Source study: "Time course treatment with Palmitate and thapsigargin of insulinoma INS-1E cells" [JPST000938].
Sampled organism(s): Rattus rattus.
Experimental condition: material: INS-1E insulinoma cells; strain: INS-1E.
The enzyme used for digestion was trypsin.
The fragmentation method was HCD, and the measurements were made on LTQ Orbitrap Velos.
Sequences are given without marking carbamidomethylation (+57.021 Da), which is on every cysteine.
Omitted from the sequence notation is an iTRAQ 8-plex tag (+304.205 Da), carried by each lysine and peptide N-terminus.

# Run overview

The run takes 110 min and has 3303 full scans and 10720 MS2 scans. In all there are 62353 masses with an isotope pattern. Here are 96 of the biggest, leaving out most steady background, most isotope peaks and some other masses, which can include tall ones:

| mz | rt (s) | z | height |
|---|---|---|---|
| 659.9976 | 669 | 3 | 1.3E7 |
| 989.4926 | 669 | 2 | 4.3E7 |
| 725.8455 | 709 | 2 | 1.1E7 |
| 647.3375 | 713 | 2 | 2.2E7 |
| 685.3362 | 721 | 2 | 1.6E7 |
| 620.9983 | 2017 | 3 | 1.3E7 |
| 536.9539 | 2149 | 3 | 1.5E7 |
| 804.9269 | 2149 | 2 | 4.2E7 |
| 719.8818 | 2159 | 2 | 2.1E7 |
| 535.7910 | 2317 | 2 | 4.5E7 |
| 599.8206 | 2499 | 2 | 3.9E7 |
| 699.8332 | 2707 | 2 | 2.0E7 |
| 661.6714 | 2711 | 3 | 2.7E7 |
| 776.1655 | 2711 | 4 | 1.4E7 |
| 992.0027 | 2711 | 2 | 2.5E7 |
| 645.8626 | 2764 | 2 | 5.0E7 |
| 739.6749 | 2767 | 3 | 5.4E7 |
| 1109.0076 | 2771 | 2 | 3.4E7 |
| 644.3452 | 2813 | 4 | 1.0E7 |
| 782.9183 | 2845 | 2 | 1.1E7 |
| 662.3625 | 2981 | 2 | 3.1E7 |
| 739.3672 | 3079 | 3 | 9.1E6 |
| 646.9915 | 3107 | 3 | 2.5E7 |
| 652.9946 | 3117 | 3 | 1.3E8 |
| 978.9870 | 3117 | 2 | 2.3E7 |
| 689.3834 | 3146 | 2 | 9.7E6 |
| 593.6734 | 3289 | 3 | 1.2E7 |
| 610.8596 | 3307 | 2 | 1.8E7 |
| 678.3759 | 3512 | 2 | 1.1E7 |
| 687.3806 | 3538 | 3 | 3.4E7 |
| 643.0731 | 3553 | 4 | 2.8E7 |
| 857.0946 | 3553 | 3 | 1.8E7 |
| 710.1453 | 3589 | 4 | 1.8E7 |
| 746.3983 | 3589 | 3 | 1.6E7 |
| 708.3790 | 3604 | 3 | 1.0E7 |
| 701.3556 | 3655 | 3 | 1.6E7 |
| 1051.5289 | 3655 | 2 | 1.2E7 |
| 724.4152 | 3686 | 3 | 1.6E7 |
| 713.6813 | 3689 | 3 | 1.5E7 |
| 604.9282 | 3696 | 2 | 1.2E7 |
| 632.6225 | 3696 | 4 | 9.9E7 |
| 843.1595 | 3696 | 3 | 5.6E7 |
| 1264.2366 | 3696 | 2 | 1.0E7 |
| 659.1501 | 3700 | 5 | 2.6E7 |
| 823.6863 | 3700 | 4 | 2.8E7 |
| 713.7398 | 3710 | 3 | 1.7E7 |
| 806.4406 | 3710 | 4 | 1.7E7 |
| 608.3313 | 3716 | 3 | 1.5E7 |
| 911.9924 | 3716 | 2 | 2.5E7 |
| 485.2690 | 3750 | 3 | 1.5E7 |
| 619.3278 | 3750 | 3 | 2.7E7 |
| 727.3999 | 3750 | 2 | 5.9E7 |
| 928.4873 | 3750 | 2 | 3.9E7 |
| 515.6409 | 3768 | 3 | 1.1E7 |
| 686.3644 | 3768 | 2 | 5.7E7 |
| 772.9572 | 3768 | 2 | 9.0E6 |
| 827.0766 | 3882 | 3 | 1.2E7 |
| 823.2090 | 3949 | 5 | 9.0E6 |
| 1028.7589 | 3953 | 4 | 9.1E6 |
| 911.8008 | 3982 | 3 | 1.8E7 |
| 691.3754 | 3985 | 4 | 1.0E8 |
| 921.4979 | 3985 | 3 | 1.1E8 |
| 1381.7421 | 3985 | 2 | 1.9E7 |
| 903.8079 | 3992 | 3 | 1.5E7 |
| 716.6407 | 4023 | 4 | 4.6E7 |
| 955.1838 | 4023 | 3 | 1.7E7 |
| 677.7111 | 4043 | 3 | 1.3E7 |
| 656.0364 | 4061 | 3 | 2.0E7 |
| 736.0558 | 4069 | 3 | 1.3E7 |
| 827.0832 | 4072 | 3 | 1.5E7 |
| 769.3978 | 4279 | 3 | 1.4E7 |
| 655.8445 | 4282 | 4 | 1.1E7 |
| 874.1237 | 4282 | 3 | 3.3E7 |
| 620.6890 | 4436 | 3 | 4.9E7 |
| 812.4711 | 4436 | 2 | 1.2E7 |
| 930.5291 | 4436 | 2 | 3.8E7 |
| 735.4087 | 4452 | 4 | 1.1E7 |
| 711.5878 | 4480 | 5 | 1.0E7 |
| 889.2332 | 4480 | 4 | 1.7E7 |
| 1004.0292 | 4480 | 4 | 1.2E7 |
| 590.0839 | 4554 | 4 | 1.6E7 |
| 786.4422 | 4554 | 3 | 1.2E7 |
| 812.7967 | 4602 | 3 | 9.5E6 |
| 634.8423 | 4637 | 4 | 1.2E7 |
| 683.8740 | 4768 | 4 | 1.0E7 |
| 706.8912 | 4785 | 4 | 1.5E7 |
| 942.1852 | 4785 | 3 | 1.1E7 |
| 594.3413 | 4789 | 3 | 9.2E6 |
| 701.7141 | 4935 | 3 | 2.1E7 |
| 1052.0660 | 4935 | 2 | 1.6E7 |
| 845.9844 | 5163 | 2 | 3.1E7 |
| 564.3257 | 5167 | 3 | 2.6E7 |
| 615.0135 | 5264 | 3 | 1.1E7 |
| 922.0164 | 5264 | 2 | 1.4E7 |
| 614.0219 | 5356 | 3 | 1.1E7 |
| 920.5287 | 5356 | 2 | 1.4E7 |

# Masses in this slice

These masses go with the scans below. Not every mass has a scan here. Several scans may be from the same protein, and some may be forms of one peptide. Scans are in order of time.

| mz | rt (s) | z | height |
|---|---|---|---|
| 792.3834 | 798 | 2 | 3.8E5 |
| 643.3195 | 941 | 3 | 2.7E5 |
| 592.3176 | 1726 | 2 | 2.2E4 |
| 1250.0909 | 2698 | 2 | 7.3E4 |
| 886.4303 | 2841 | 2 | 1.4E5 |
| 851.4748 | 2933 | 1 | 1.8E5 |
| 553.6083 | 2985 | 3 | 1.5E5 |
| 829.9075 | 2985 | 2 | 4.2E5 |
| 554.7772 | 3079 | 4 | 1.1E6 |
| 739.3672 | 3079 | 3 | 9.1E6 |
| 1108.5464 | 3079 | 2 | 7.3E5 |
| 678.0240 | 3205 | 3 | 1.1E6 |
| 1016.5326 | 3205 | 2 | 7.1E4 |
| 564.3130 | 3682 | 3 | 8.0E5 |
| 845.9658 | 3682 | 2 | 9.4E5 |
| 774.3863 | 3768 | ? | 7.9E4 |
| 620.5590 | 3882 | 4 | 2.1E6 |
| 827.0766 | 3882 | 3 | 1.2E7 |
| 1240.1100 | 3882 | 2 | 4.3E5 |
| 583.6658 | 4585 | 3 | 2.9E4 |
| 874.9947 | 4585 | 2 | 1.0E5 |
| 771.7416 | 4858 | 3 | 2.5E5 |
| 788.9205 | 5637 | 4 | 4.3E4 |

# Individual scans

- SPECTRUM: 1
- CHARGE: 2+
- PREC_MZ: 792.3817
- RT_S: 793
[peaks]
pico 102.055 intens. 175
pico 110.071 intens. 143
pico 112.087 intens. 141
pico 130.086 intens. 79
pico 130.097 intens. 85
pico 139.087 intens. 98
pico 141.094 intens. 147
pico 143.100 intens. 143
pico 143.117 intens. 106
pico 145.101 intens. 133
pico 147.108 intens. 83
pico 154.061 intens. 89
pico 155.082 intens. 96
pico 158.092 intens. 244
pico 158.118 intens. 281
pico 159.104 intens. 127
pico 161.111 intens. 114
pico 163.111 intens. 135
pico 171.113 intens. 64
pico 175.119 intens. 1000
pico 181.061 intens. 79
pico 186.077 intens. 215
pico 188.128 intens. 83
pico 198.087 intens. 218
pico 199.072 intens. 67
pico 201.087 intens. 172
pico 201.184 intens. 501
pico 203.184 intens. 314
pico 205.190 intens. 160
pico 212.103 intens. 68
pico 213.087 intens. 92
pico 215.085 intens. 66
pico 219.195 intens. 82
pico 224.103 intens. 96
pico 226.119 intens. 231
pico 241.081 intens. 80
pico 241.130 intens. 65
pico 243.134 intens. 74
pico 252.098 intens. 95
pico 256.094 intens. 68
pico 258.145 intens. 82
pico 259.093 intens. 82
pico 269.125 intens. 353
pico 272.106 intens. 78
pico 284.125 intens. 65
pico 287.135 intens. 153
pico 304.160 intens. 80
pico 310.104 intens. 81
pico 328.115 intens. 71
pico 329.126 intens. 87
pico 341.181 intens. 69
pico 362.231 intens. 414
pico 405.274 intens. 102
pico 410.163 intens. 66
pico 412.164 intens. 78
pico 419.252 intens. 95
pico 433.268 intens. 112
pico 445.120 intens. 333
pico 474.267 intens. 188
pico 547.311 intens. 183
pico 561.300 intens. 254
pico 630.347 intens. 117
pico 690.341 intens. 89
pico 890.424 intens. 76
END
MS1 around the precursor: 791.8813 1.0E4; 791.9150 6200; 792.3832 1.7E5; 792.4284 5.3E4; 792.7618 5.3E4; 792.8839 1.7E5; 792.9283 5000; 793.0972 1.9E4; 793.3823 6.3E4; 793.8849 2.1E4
Putative peptide: GAGGM(+15.99)AEESGLER
Match probability: 99%
Protein: F-BAR and double SH3 domains protein 1 (Fchsd1, A6J3E2, Rattus norvegicus)
Matched peaks:
y1+: 175.119
b1+: 362.231
y5+: 561.300
y1-NH3+: 158.092
y4+: 474.267
b4+: 547.311
immonium E: 102.055
y2-NH3+: 287.135
immonium R-NH3: 112.087
b5-CH4SO+: 630.347
b2+: 433.268
a2+: 405.274
y6+: 690.341
int(SGL): 258.145
y2+: 304.160
y8+: 890.424

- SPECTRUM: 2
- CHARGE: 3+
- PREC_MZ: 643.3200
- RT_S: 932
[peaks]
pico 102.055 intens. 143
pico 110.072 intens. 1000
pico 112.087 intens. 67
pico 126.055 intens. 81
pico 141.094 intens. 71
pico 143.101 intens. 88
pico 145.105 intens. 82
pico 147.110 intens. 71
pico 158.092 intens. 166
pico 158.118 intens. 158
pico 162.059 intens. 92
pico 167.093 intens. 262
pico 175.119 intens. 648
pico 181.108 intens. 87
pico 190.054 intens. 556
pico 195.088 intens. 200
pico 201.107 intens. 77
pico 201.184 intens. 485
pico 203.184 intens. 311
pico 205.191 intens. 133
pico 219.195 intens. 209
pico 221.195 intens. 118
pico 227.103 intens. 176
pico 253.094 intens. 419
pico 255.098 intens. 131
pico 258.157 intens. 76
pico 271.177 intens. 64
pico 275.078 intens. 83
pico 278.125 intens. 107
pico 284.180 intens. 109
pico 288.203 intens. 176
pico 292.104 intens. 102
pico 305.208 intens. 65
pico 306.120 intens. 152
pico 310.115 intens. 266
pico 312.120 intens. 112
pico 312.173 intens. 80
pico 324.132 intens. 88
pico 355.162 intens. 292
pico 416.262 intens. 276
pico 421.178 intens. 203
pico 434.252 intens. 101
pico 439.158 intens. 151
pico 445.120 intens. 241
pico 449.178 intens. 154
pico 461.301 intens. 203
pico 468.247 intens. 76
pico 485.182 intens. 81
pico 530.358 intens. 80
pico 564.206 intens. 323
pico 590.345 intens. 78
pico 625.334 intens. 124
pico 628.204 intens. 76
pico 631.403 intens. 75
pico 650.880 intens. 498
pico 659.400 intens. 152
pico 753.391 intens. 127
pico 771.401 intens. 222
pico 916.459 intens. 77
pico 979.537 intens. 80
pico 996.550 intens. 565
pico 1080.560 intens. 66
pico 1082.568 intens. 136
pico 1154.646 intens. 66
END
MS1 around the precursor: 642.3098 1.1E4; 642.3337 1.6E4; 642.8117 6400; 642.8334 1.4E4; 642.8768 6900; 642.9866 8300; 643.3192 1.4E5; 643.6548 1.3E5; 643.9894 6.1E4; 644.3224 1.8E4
Putative peptide: unassigned

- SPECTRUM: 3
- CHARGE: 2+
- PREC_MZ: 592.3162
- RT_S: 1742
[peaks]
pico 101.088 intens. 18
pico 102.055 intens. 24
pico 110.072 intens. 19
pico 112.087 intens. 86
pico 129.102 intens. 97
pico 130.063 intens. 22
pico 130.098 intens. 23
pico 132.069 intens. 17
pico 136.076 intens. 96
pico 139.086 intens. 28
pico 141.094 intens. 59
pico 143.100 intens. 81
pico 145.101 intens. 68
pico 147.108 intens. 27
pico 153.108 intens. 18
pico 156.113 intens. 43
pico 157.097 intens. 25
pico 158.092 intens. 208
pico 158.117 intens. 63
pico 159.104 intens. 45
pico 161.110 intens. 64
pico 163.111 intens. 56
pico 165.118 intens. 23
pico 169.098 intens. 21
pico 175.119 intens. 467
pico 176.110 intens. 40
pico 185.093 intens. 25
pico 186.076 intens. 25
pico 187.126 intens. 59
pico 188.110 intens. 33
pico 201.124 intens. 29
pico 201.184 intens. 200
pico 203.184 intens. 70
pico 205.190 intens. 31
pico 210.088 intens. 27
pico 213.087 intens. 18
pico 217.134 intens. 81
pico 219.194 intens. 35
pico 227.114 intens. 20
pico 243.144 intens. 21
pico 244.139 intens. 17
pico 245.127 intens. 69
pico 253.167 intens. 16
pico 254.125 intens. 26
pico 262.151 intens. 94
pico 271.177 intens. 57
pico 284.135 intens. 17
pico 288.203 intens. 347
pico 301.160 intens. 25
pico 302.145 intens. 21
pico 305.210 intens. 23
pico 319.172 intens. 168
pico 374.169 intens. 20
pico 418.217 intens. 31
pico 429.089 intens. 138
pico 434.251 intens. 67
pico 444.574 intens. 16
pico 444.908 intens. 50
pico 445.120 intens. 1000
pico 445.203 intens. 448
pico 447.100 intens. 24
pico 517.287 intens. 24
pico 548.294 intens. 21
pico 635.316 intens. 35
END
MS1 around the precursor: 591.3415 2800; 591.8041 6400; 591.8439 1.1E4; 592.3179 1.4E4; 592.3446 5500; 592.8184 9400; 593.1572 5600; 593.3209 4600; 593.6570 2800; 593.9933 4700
Putative peptide: no reliable match

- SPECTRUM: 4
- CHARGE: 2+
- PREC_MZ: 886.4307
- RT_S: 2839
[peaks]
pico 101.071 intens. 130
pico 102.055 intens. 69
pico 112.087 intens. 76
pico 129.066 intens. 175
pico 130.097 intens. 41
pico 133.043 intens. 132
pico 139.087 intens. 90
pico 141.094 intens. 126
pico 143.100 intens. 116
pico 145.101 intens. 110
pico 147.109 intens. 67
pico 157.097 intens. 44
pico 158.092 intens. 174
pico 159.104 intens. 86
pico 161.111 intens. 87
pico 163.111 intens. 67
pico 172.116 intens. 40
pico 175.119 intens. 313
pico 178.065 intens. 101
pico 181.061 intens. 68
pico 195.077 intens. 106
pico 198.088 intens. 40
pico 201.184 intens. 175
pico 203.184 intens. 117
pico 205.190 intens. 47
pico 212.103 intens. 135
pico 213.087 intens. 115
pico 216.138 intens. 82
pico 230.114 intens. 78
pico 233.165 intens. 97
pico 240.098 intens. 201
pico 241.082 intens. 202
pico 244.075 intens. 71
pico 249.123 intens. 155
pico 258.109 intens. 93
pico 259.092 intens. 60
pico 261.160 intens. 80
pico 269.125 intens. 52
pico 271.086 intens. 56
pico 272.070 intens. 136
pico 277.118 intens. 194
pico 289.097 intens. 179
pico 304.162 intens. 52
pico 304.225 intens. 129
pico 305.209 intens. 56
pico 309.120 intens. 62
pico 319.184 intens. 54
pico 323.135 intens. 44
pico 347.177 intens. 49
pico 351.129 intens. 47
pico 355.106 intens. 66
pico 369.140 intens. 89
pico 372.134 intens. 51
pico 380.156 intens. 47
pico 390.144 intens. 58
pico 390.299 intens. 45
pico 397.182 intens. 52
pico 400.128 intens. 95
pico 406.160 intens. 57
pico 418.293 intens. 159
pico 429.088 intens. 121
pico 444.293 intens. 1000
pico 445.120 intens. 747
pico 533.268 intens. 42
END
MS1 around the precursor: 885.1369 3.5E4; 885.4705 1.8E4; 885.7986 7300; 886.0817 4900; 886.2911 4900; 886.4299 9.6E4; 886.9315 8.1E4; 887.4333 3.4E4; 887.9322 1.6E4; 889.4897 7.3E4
Putative peptide: IFEEQCQTQER
Match probability: 90%
Protein: Phosphatidylinositol 3-kinase (O55168, Rattus norvegicus)
Matched peaks:
y1+: 175.119
y1-NH3+: 158.092
b1+: 418.293
immonium C(cam): 133.043
immonium Q: 101.071
immonium R-NH3: 112.087
immonium E: 102.055
intact tag: 305.209
y2+: 304.162
a1+: 390.299
y4+: 533.268

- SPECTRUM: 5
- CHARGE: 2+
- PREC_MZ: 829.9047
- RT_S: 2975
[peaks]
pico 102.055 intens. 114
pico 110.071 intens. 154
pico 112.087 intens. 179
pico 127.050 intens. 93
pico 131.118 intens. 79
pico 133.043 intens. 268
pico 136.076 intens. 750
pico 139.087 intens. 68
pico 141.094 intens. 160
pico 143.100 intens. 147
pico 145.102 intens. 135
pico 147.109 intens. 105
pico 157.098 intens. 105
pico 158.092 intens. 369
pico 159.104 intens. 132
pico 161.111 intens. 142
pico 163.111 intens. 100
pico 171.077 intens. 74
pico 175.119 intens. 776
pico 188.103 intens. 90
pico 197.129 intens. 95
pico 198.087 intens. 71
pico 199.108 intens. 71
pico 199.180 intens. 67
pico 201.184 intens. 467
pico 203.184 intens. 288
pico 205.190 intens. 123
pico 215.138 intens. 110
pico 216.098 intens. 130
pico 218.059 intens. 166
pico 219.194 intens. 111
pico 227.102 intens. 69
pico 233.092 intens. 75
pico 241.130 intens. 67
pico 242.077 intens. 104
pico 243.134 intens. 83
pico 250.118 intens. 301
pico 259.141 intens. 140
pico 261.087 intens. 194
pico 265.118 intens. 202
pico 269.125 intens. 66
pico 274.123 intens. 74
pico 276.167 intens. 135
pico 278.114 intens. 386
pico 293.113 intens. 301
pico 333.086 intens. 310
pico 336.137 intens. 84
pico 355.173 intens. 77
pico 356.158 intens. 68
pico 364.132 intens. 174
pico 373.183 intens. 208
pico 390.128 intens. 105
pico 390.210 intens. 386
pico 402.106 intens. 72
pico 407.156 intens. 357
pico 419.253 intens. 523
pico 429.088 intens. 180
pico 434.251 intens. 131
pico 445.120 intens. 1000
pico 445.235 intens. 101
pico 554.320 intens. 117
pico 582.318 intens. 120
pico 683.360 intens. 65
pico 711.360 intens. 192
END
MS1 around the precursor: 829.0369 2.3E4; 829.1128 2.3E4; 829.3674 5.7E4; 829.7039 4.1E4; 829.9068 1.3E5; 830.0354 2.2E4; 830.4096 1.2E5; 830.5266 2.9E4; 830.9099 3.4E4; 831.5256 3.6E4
Putative peptide: NYELLCGDNTR
Match probability: 99%
Protein: Serotransferrin (TF, Q29443, Bos taurus), a common contaminant
Matched peaks:
y1+: 175.119
immonium Y: 136.076
b1+: 419.253
y3+: 390.210
y1-NH3+: 158.092
int(CGD): 333.086
immonium C(cam): 133.043
y3-NH3+: 373.183
b3+: 711.360
immonium R-NH3: 112.087
y2-NH3+: 259.141
y2+: 276.167
b2+: 582.318
a2+: 554.320
immonium E: 102.055
a3+: 683.360

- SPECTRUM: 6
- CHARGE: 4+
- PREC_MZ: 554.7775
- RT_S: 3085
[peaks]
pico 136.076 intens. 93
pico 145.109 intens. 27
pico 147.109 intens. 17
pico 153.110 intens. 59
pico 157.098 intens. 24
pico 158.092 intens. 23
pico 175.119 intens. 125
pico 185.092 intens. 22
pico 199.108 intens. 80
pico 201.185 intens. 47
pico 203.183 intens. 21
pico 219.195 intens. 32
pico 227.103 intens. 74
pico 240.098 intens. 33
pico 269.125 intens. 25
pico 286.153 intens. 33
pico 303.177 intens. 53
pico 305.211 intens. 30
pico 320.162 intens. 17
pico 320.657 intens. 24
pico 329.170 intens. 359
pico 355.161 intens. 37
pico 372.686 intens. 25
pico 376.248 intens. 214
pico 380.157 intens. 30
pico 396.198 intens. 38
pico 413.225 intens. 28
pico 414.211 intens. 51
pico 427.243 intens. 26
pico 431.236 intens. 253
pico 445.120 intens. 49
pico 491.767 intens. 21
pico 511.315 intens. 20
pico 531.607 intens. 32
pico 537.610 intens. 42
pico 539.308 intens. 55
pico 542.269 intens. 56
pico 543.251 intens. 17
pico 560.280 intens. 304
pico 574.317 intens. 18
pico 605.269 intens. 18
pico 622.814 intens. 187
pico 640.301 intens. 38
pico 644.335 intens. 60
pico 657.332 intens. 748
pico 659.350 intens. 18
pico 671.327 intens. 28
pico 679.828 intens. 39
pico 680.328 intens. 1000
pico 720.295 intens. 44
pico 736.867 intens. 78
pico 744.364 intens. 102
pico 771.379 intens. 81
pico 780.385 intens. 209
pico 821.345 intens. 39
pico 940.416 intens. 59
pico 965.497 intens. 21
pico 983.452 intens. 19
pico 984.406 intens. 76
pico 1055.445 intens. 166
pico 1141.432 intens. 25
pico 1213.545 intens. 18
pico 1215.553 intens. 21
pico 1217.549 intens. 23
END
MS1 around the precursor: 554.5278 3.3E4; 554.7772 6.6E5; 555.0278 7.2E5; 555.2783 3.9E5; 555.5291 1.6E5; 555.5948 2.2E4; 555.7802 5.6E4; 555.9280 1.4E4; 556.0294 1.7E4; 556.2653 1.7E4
Putative peptide: AYTGREFDDLSPEQQR
Match probability: 99%
Protein: Sarcoplasmic/endoplasmic reticulum calcium ATPase 3 (Atp2a3, P18596, Rattus norvegicus)
Matched peaks:
b9++: 680.328
y5+: 657.332
y5++: 329.170
y4+: 560.280
y3+: 431.236
b1+: 376.248
b11++: 780.385
b8++: 622.814
y1+: 175.119
y6+: 744.364
immonium Y: 136.076
b11-H2O++: 771.379
int(PE-CO): 199.108
b10++: 736.867
int(PE): 227.103
y4-H2O+: 542.269
b2+: 539.308
y2+: 303.177
y3-NH3+: 414.211
y5-NH3+: 640.301
int(PEQ): 355.161
y2-NH3+: 286.153
intact tag: 305.211
y3-H2O+: 413.225
b9-H2O++: 671.327
b5++: 427.243
y6++: 372.686
int(SP-CO): 157.098
y5-NH3++: 320.657
y1-NH3+: 158.092
y10-NH3+: 1217.549
int(SP): 185.092
b6-NH3+: 965.497
b6++: 491.767
a2+: 511.315
y4-NH3+: 543.251
y5-H2O++: 320.162

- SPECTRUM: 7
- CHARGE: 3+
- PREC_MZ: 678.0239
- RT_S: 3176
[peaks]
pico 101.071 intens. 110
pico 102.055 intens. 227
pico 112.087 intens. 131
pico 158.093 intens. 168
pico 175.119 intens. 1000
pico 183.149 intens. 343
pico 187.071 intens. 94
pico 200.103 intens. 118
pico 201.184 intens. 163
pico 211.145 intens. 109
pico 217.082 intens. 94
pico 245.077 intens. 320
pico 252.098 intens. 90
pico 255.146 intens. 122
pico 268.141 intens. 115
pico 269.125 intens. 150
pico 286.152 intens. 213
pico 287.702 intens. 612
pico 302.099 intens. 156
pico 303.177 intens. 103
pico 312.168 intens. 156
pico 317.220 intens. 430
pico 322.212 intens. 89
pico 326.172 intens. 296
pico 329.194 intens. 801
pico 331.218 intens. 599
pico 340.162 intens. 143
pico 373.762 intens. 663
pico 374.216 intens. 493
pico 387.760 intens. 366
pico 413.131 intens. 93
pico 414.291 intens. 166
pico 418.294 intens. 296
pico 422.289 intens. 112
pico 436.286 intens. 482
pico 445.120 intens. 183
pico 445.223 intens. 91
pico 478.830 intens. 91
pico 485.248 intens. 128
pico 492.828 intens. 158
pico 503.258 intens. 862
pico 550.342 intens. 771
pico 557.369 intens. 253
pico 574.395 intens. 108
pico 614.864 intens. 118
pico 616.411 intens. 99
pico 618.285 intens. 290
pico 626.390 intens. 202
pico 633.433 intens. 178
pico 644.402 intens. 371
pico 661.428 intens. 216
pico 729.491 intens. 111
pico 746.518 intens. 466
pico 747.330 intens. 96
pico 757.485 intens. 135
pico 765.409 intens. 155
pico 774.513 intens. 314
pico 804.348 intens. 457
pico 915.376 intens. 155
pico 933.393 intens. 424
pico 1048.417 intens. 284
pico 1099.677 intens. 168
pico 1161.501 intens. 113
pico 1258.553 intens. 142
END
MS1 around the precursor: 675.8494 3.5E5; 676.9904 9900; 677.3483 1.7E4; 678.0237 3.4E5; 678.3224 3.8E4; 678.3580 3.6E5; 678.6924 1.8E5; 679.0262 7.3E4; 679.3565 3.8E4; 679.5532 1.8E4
Putative peptide: LRSIPLDEGEDEAQR
Match probability: 99%
Protein: a variant or close relative of Cytoplasmic dynein 1 heavy chain 1 (Dync1h1, P38650, Rattus norvegicus)
Matched peaks:
y1+: 175.119
y4+: 503.258
b7++: 550.342
b2++: 287.702
b3++: 331.218
y3+: 374.216
b5++: 436.286
a4+: 746.518
y7+: 804.348
y8+: 933.393
b3-NH3+: 644.402
b4++: 387.760
int(IP-CO): 183.149
int(DE): 245.077
b4+: 774.513
int(PLD): 326.172
b1+: 418.294
y5+: 618.285
y9+: 1048.417
b2-NH3+: 557.369
immonium E: 102.055
b3+: 661.428
y2-NH3+: 286.152
a3+: 633.433
y1-NH3+: 158.093
b7+: 1099.677
b6++: 492.828
int(DEG): 302.099
y8-H2O+: 915.376
b11++: 765.409
y11+: 1258.553
b4-NH3+: 757.485
immonium R-NH3: 112.087
y4-H2O+: 485.248
b8++: 614.864
int(AQ): 200.103
y10+: 1161.501
immonium Q: 101.071
int(IP): 211.145
b2+: 574.395
y2+: 303.177
y6+: 747.330
int(EG): 187.071
int(DE-CO): 217.082
b3-H2O++: 322.212

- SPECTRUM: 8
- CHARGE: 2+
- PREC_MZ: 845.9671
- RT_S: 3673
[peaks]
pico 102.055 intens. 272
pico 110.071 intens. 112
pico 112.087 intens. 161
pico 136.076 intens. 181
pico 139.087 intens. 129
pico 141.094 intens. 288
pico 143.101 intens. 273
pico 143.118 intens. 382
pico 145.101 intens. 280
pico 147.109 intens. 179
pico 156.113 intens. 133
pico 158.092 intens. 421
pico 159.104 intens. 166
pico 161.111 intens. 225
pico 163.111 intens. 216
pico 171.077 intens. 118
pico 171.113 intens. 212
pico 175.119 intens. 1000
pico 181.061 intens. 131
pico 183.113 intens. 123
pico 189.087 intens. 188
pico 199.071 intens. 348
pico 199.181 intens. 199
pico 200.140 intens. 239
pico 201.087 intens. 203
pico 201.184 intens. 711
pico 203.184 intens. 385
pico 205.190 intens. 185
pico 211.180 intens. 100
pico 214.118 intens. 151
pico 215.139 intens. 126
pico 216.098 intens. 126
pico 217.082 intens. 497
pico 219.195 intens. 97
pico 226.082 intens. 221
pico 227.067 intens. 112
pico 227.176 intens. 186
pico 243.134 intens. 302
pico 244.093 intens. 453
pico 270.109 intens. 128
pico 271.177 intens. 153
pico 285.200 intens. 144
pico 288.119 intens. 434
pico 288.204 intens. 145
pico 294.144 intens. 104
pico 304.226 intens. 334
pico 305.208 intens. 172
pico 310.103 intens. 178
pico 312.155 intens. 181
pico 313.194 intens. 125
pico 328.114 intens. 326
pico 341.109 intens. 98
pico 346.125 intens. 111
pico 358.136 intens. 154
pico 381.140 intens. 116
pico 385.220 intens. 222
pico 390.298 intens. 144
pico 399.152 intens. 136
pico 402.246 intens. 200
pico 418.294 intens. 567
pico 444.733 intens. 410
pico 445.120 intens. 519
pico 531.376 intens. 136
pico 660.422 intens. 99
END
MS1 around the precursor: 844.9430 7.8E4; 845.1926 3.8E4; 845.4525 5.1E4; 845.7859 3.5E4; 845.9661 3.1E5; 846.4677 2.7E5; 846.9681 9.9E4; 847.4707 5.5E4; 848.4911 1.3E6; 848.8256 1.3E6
Putative peptide: LLESEAVNENLR
Match probability: 99%
Protein: Kinesin-like protein KIF21A (Kif21a, D3ZCG2, Rattus norvegicus)
Matched peaks:
y1+: 175.119
b1+: 418.294
int(SEA): 288.119
y1-NH3+: 158.092
int(ESE-H2O): 328.114
immonium E: 102.055
y3-NH3+: 385.220
y3+: 402.246
intact tag: 305.208
immonium R-NH3: 112.087
int(NEN): 358.136
y2-NH3+: 271.177
y2+: 288.204
a1+: 390.298
b2+: 531.376
int(SEA-H2O): 270.109
int(ESE): 346.125
b3+: 660.422

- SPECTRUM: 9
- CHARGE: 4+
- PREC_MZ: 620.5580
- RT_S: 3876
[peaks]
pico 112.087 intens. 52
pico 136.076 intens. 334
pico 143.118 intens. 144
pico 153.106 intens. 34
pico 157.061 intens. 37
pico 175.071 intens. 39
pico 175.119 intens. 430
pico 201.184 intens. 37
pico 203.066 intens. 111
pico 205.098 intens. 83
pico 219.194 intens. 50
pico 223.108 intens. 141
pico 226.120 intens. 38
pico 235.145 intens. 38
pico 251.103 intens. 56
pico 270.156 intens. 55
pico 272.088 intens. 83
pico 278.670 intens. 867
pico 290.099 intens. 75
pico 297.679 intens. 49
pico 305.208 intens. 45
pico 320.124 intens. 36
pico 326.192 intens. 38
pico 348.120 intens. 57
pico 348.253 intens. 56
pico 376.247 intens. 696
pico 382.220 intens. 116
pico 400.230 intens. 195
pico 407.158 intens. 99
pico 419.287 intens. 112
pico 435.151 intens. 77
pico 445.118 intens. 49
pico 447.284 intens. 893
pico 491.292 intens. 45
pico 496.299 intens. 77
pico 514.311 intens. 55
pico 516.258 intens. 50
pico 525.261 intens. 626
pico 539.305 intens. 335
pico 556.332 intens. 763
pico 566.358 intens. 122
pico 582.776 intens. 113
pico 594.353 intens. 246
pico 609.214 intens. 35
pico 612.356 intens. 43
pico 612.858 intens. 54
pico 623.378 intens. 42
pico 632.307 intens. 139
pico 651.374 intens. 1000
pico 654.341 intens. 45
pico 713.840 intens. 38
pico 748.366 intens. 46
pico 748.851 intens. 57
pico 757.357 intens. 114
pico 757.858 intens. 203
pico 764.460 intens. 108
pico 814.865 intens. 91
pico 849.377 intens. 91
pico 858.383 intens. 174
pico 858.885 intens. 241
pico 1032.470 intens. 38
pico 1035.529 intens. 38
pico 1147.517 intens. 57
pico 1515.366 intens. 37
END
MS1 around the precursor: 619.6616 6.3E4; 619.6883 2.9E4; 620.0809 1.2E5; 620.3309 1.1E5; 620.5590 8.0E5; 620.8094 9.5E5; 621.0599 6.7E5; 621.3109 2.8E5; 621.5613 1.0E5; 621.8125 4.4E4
Putative peptide: AAFGISDSYVDGSSFDPQRR
Match probability: 99%
Protein: Serine/arginine repetitive matrix 2 (Srrm2, A0A8I6A2Y2, Rattus norvegicus)
Matched peaks:
b4+: 651.374
b2+: 447.284
y4++: 278.670
y4+: 556.332
b1+: 376.247
y9++: 525.261
y1+: 175.119
y4-NH3+: 539.305
immonium Y: 136.076
b3+: 594.353
y15++ M+1: 858.885
y13++ M+1: 757.858
y15++: 858.383
int(SY-CO): 223.108
y11++: 632.307
a3+: 566.358
int(PQR): 382.220
y13++: 757.357
y10++: 582.776
a2+: 419.287
int(SD): 203.066
b5+: 764.460
y14++: 814.865
y15-H2O++: 849.377
int(FG): 205.098
int(SDS-H2O): 272.088
int(SDS): 290.099
y10-NH3+: 1147.517
y13-NH3++: 748.851
int(SY): 251.103
a1+: 348.253
y4-NH3++: 270.156
immonium R-NH3: 112.087
y9-H2O++: 516.258
y5-NH3+: 654.341
intact tag: 305.208
a4+: 623.378
int(SS): 175.071
int(PQ): 226.120
b8-H2O+: 1035.529
y9-NH3+: 1032.470
y12++: 713.840
int(SS-H2O): 157.061

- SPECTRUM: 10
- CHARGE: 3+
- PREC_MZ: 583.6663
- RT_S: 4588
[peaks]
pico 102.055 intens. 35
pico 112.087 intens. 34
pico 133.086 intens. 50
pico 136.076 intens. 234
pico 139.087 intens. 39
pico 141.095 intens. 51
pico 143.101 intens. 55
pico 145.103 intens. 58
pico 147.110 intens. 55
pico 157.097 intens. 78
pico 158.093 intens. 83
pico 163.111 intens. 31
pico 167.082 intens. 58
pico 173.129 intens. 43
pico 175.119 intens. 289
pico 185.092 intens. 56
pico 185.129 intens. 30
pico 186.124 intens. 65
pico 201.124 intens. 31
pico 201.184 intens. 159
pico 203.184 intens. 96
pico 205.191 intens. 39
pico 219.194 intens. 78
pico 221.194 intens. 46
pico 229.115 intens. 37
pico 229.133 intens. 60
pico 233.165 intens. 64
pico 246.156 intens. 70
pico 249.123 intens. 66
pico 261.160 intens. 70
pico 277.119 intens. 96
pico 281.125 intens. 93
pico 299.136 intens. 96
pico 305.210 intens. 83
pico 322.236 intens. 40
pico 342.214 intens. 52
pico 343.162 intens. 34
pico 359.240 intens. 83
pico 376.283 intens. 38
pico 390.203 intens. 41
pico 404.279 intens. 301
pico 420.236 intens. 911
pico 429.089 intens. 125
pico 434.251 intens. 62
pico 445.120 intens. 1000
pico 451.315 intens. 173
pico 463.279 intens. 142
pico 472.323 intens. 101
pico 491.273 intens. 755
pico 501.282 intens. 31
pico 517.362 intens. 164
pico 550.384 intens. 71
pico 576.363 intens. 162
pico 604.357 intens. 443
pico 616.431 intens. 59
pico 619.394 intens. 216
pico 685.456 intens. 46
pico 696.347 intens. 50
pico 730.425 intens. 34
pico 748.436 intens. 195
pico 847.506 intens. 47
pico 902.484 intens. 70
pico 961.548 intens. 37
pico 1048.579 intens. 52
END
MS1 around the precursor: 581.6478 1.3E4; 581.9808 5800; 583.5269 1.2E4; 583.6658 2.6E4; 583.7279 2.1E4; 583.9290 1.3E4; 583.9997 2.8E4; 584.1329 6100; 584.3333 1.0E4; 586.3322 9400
Putative peptide: DALPSNVEFLLAR
Match probability: 99%
Protein: F-box only protein 46 (Fbxo46, Q4KLY2, Rattus norvegicus)
Matched peaks:
b1+: 420.236
b2+: 491.273
b3+: 604.357
y1+: 175.119
y5+: 619.394
y6+: 748.436
a3+: 576.363
a2+: 463.279
y4+: 472.323
int(PSN): 299.136
int(EF): 277.119
int(PSN-H2O): 281.125
y3+: 359.240
intact tag: 305.210
y1-NH3+: 158.093
int(PS-CO): 157.097
b6+: 902.484
int(FL): 261.160
y2+: 246.156
int(EF-CO): 249.123
int(FL-CO): 233.165
y2-NH3+: 229.133
int(PS-H2O): 167.082
int(PS): 185.092
y9+: 1048.579
y3-NH3+: 342.214
y7+: 847.506
int(EFL): 390.203
y8+: 961.548
int(VE): 229.115
immonium E: 102.055
int(NVE): 343.162
immonium R-NH3: 112.087
y6-H2O+: 730.425
int(VE-CO): 201.124
int(AL): 185.129

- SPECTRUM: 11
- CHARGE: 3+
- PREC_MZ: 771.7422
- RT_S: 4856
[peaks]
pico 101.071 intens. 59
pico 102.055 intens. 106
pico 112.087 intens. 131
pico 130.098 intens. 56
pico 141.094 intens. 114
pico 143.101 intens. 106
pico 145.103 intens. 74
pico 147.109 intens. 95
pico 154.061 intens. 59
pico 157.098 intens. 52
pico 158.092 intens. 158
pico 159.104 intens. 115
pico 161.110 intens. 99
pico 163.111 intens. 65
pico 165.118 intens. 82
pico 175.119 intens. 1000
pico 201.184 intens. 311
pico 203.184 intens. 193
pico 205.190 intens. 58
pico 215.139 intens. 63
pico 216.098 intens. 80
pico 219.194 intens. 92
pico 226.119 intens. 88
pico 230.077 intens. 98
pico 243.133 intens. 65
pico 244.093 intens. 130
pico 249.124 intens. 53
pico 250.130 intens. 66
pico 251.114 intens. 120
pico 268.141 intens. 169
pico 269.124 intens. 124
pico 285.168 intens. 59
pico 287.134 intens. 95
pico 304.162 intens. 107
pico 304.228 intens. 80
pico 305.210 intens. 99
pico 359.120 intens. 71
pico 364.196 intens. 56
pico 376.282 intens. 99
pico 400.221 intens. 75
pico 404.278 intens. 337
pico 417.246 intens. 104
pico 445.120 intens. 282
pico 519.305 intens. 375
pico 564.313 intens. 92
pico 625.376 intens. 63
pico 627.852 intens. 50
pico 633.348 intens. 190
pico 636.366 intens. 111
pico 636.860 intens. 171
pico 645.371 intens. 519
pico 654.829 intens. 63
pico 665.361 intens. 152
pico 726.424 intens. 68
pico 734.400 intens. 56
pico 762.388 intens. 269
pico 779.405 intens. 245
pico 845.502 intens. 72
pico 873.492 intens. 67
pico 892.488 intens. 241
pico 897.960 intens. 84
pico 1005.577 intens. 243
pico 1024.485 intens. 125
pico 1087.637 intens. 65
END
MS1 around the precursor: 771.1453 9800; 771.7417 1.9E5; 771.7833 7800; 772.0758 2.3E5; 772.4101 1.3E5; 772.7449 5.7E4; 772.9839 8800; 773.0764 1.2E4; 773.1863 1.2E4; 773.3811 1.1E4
Putative peptide: VDNEFDQRLLNTFLER
Match probability: 99%
Protein: Cytoplasmic dynein 1 heavy chain 1 (Dync1h1, P38650, Rattus norvegicus)
Matched peaks:
y1+: 175.119
y10++: 645.371
b2+: 519.305
b1+: 404.278
b4+: 762.388
y6+: 779.405
y8+: 1005.577
y7+: 892.488
b3+: 633.348
y10-NH3++: 636.860
y1-NH3+: 158.092
y5+: 665.361
immonium R-NH3: 112.087
int(NE): 244.093
b6+: 1024.485
y10-H2O++: 636.366
y2+: 304.162
immonium E: 102.055
y3+: 417.246
intact tag: 305.210
a1+: 376.282
int(DN): 230.077
y2-NH3+: 287.134
y4+: 564.313
y14++: 897.960
int(NT): 216.098
y3-NH3+: 400.221
int(DNE): 359.120
int(LE): 243.133
int(LE-CO): 215.139
b8++: 654.829
immonium Q: 101.071
int(QR): 285.168
a4+: 734.400
int(TF): 249.124

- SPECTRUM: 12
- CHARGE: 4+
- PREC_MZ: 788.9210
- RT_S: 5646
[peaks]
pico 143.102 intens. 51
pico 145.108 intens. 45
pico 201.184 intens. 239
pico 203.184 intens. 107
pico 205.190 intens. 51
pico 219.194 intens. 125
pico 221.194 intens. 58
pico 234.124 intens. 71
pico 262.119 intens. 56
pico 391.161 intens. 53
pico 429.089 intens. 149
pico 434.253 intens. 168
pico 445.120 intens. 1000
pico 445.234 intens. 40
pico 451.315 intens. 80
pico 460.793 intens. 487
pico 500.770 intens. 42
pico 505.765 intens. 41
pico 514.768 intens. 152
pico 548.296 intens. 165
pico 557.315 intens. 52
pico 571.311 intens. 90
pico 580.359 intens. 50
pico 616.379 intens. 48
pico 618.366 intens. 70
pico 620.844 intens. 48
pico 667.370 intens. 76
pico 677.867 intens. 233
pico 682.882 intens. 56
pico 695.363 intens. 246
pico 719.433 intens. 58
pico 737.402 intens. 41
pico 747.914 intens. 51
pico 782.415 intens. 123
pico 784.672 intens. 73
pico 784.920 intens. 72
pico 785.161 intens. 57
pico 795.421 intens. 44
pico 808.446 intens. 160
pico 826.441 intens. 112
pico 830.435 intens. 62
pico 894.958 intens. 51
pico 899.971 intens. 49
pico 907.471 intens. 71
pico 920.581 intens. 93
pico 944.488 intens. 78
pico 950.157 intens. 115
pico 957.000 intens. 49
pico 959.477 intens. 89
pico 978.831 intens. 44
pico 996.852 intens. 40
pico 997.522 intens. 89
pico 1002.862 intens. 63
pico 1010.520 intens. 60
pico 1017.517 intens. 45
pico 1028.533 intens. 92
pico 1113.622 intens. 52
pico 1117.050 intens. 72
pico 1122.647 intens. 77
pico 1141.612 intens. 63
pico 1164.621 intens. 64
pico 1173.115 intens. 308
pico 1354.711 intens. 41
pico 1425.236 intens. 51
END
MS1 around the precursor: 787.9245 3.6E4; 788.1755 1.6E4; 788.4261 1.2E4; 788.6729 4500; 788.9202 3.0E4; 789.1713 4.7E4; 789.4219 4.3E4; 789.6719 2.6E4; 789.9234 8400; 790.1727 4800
Putative peptide: no peptide assigned

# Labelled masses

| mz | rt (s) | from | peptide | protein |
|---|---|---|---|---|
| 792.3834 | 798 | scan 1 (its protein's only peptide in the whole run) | GAGGM(+15.99)AEESGLER | Fchsd1 (rests on one peptide) |
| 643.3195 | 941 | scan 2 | unknown | - |
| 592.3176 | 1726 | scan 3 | unknown | - |
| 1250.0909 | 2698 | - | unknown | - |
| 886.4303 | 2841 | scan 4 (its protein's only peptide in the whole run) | IFEEQCQTQER | Phosphatidylinositol 3-kinase (O55168) (rests on one peptide) |
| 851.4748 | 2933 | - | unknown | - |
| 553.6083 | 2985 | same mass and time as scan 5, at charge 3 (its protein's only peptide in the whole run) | NYELLCGDNTR | TF of Bos taurus, a contaminant (rests on one peptide) |
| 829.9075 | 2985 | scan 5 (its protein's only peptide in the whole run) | NYELLCGDNTR | TF of Bos taurus, a contaminant (rests on one peptide) |
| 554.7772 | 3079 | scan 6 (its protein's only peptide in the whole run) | AYTGREFDDLSPEQQR | Atp2a3 (rests on one peptide) |
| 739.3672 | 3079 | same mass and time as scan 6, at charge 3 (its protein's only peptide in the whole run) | AYTGREFDDLSPEQQR | Atp2a3 (rests on one peptide) |
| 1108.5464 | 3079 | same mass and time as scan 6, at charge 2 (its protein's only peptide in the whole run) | AYTGREFDDLSPEQQR | Atp2a3 (rests on one peptide) |
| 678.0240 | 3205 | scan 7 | LRSIPLDEGEDEAQR | a variant or close relative of Dync1h1 |
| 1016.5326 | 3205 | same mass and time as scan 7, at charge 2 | LRSIPLDEGEDEAQR | a variant or close relative of Dync1h1 |
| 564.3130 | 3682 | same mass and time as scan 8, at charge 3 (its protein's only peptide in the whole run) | LLESEAVNENLR | Kif21a (rests on one peptide) |
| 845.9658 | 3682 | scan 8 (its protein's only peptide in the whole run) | LLESEAVNENLR | Kif21a (rests on one peptide) |
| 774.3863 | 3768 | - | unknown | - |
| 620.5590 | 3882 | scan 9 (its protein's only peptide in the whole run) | AAFGISDSYVDGSSFDPQRR | Srrm2 (rests on one peptide) |
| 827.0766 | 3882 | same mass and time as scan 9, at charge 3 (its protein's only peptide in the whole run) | AAFGISDSYVDGSSFDPQRR | Srrm2 (rests on one peptide) |
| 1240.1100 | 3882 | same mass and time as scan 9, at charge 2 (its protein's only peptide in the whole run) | AAFGISDSYVDGSSFDPQRR | Srrm2 (rests on one peptide) |
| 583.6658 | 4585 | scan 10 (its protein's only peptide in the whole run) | DALPSNVEFLLAR | Fbxo46 (rests on one peptide) |
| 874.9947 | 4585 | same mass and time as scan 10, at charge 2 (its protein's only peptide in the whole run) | DALPSNVEFLLAR | Fbxo46 (rests on one peptide) |
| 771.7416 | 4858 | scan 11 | VDNEFDQRLLNTFLER | Dync1h1 |
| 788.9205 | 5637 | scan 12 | unknown | - |

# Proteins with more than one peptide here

- Scans 7 and 11: 2 peptides of Cytoplasmic dynein 1 heavy chain 1 (Dync1h1, P38650, Rattus norvegicus) or of its close relatives.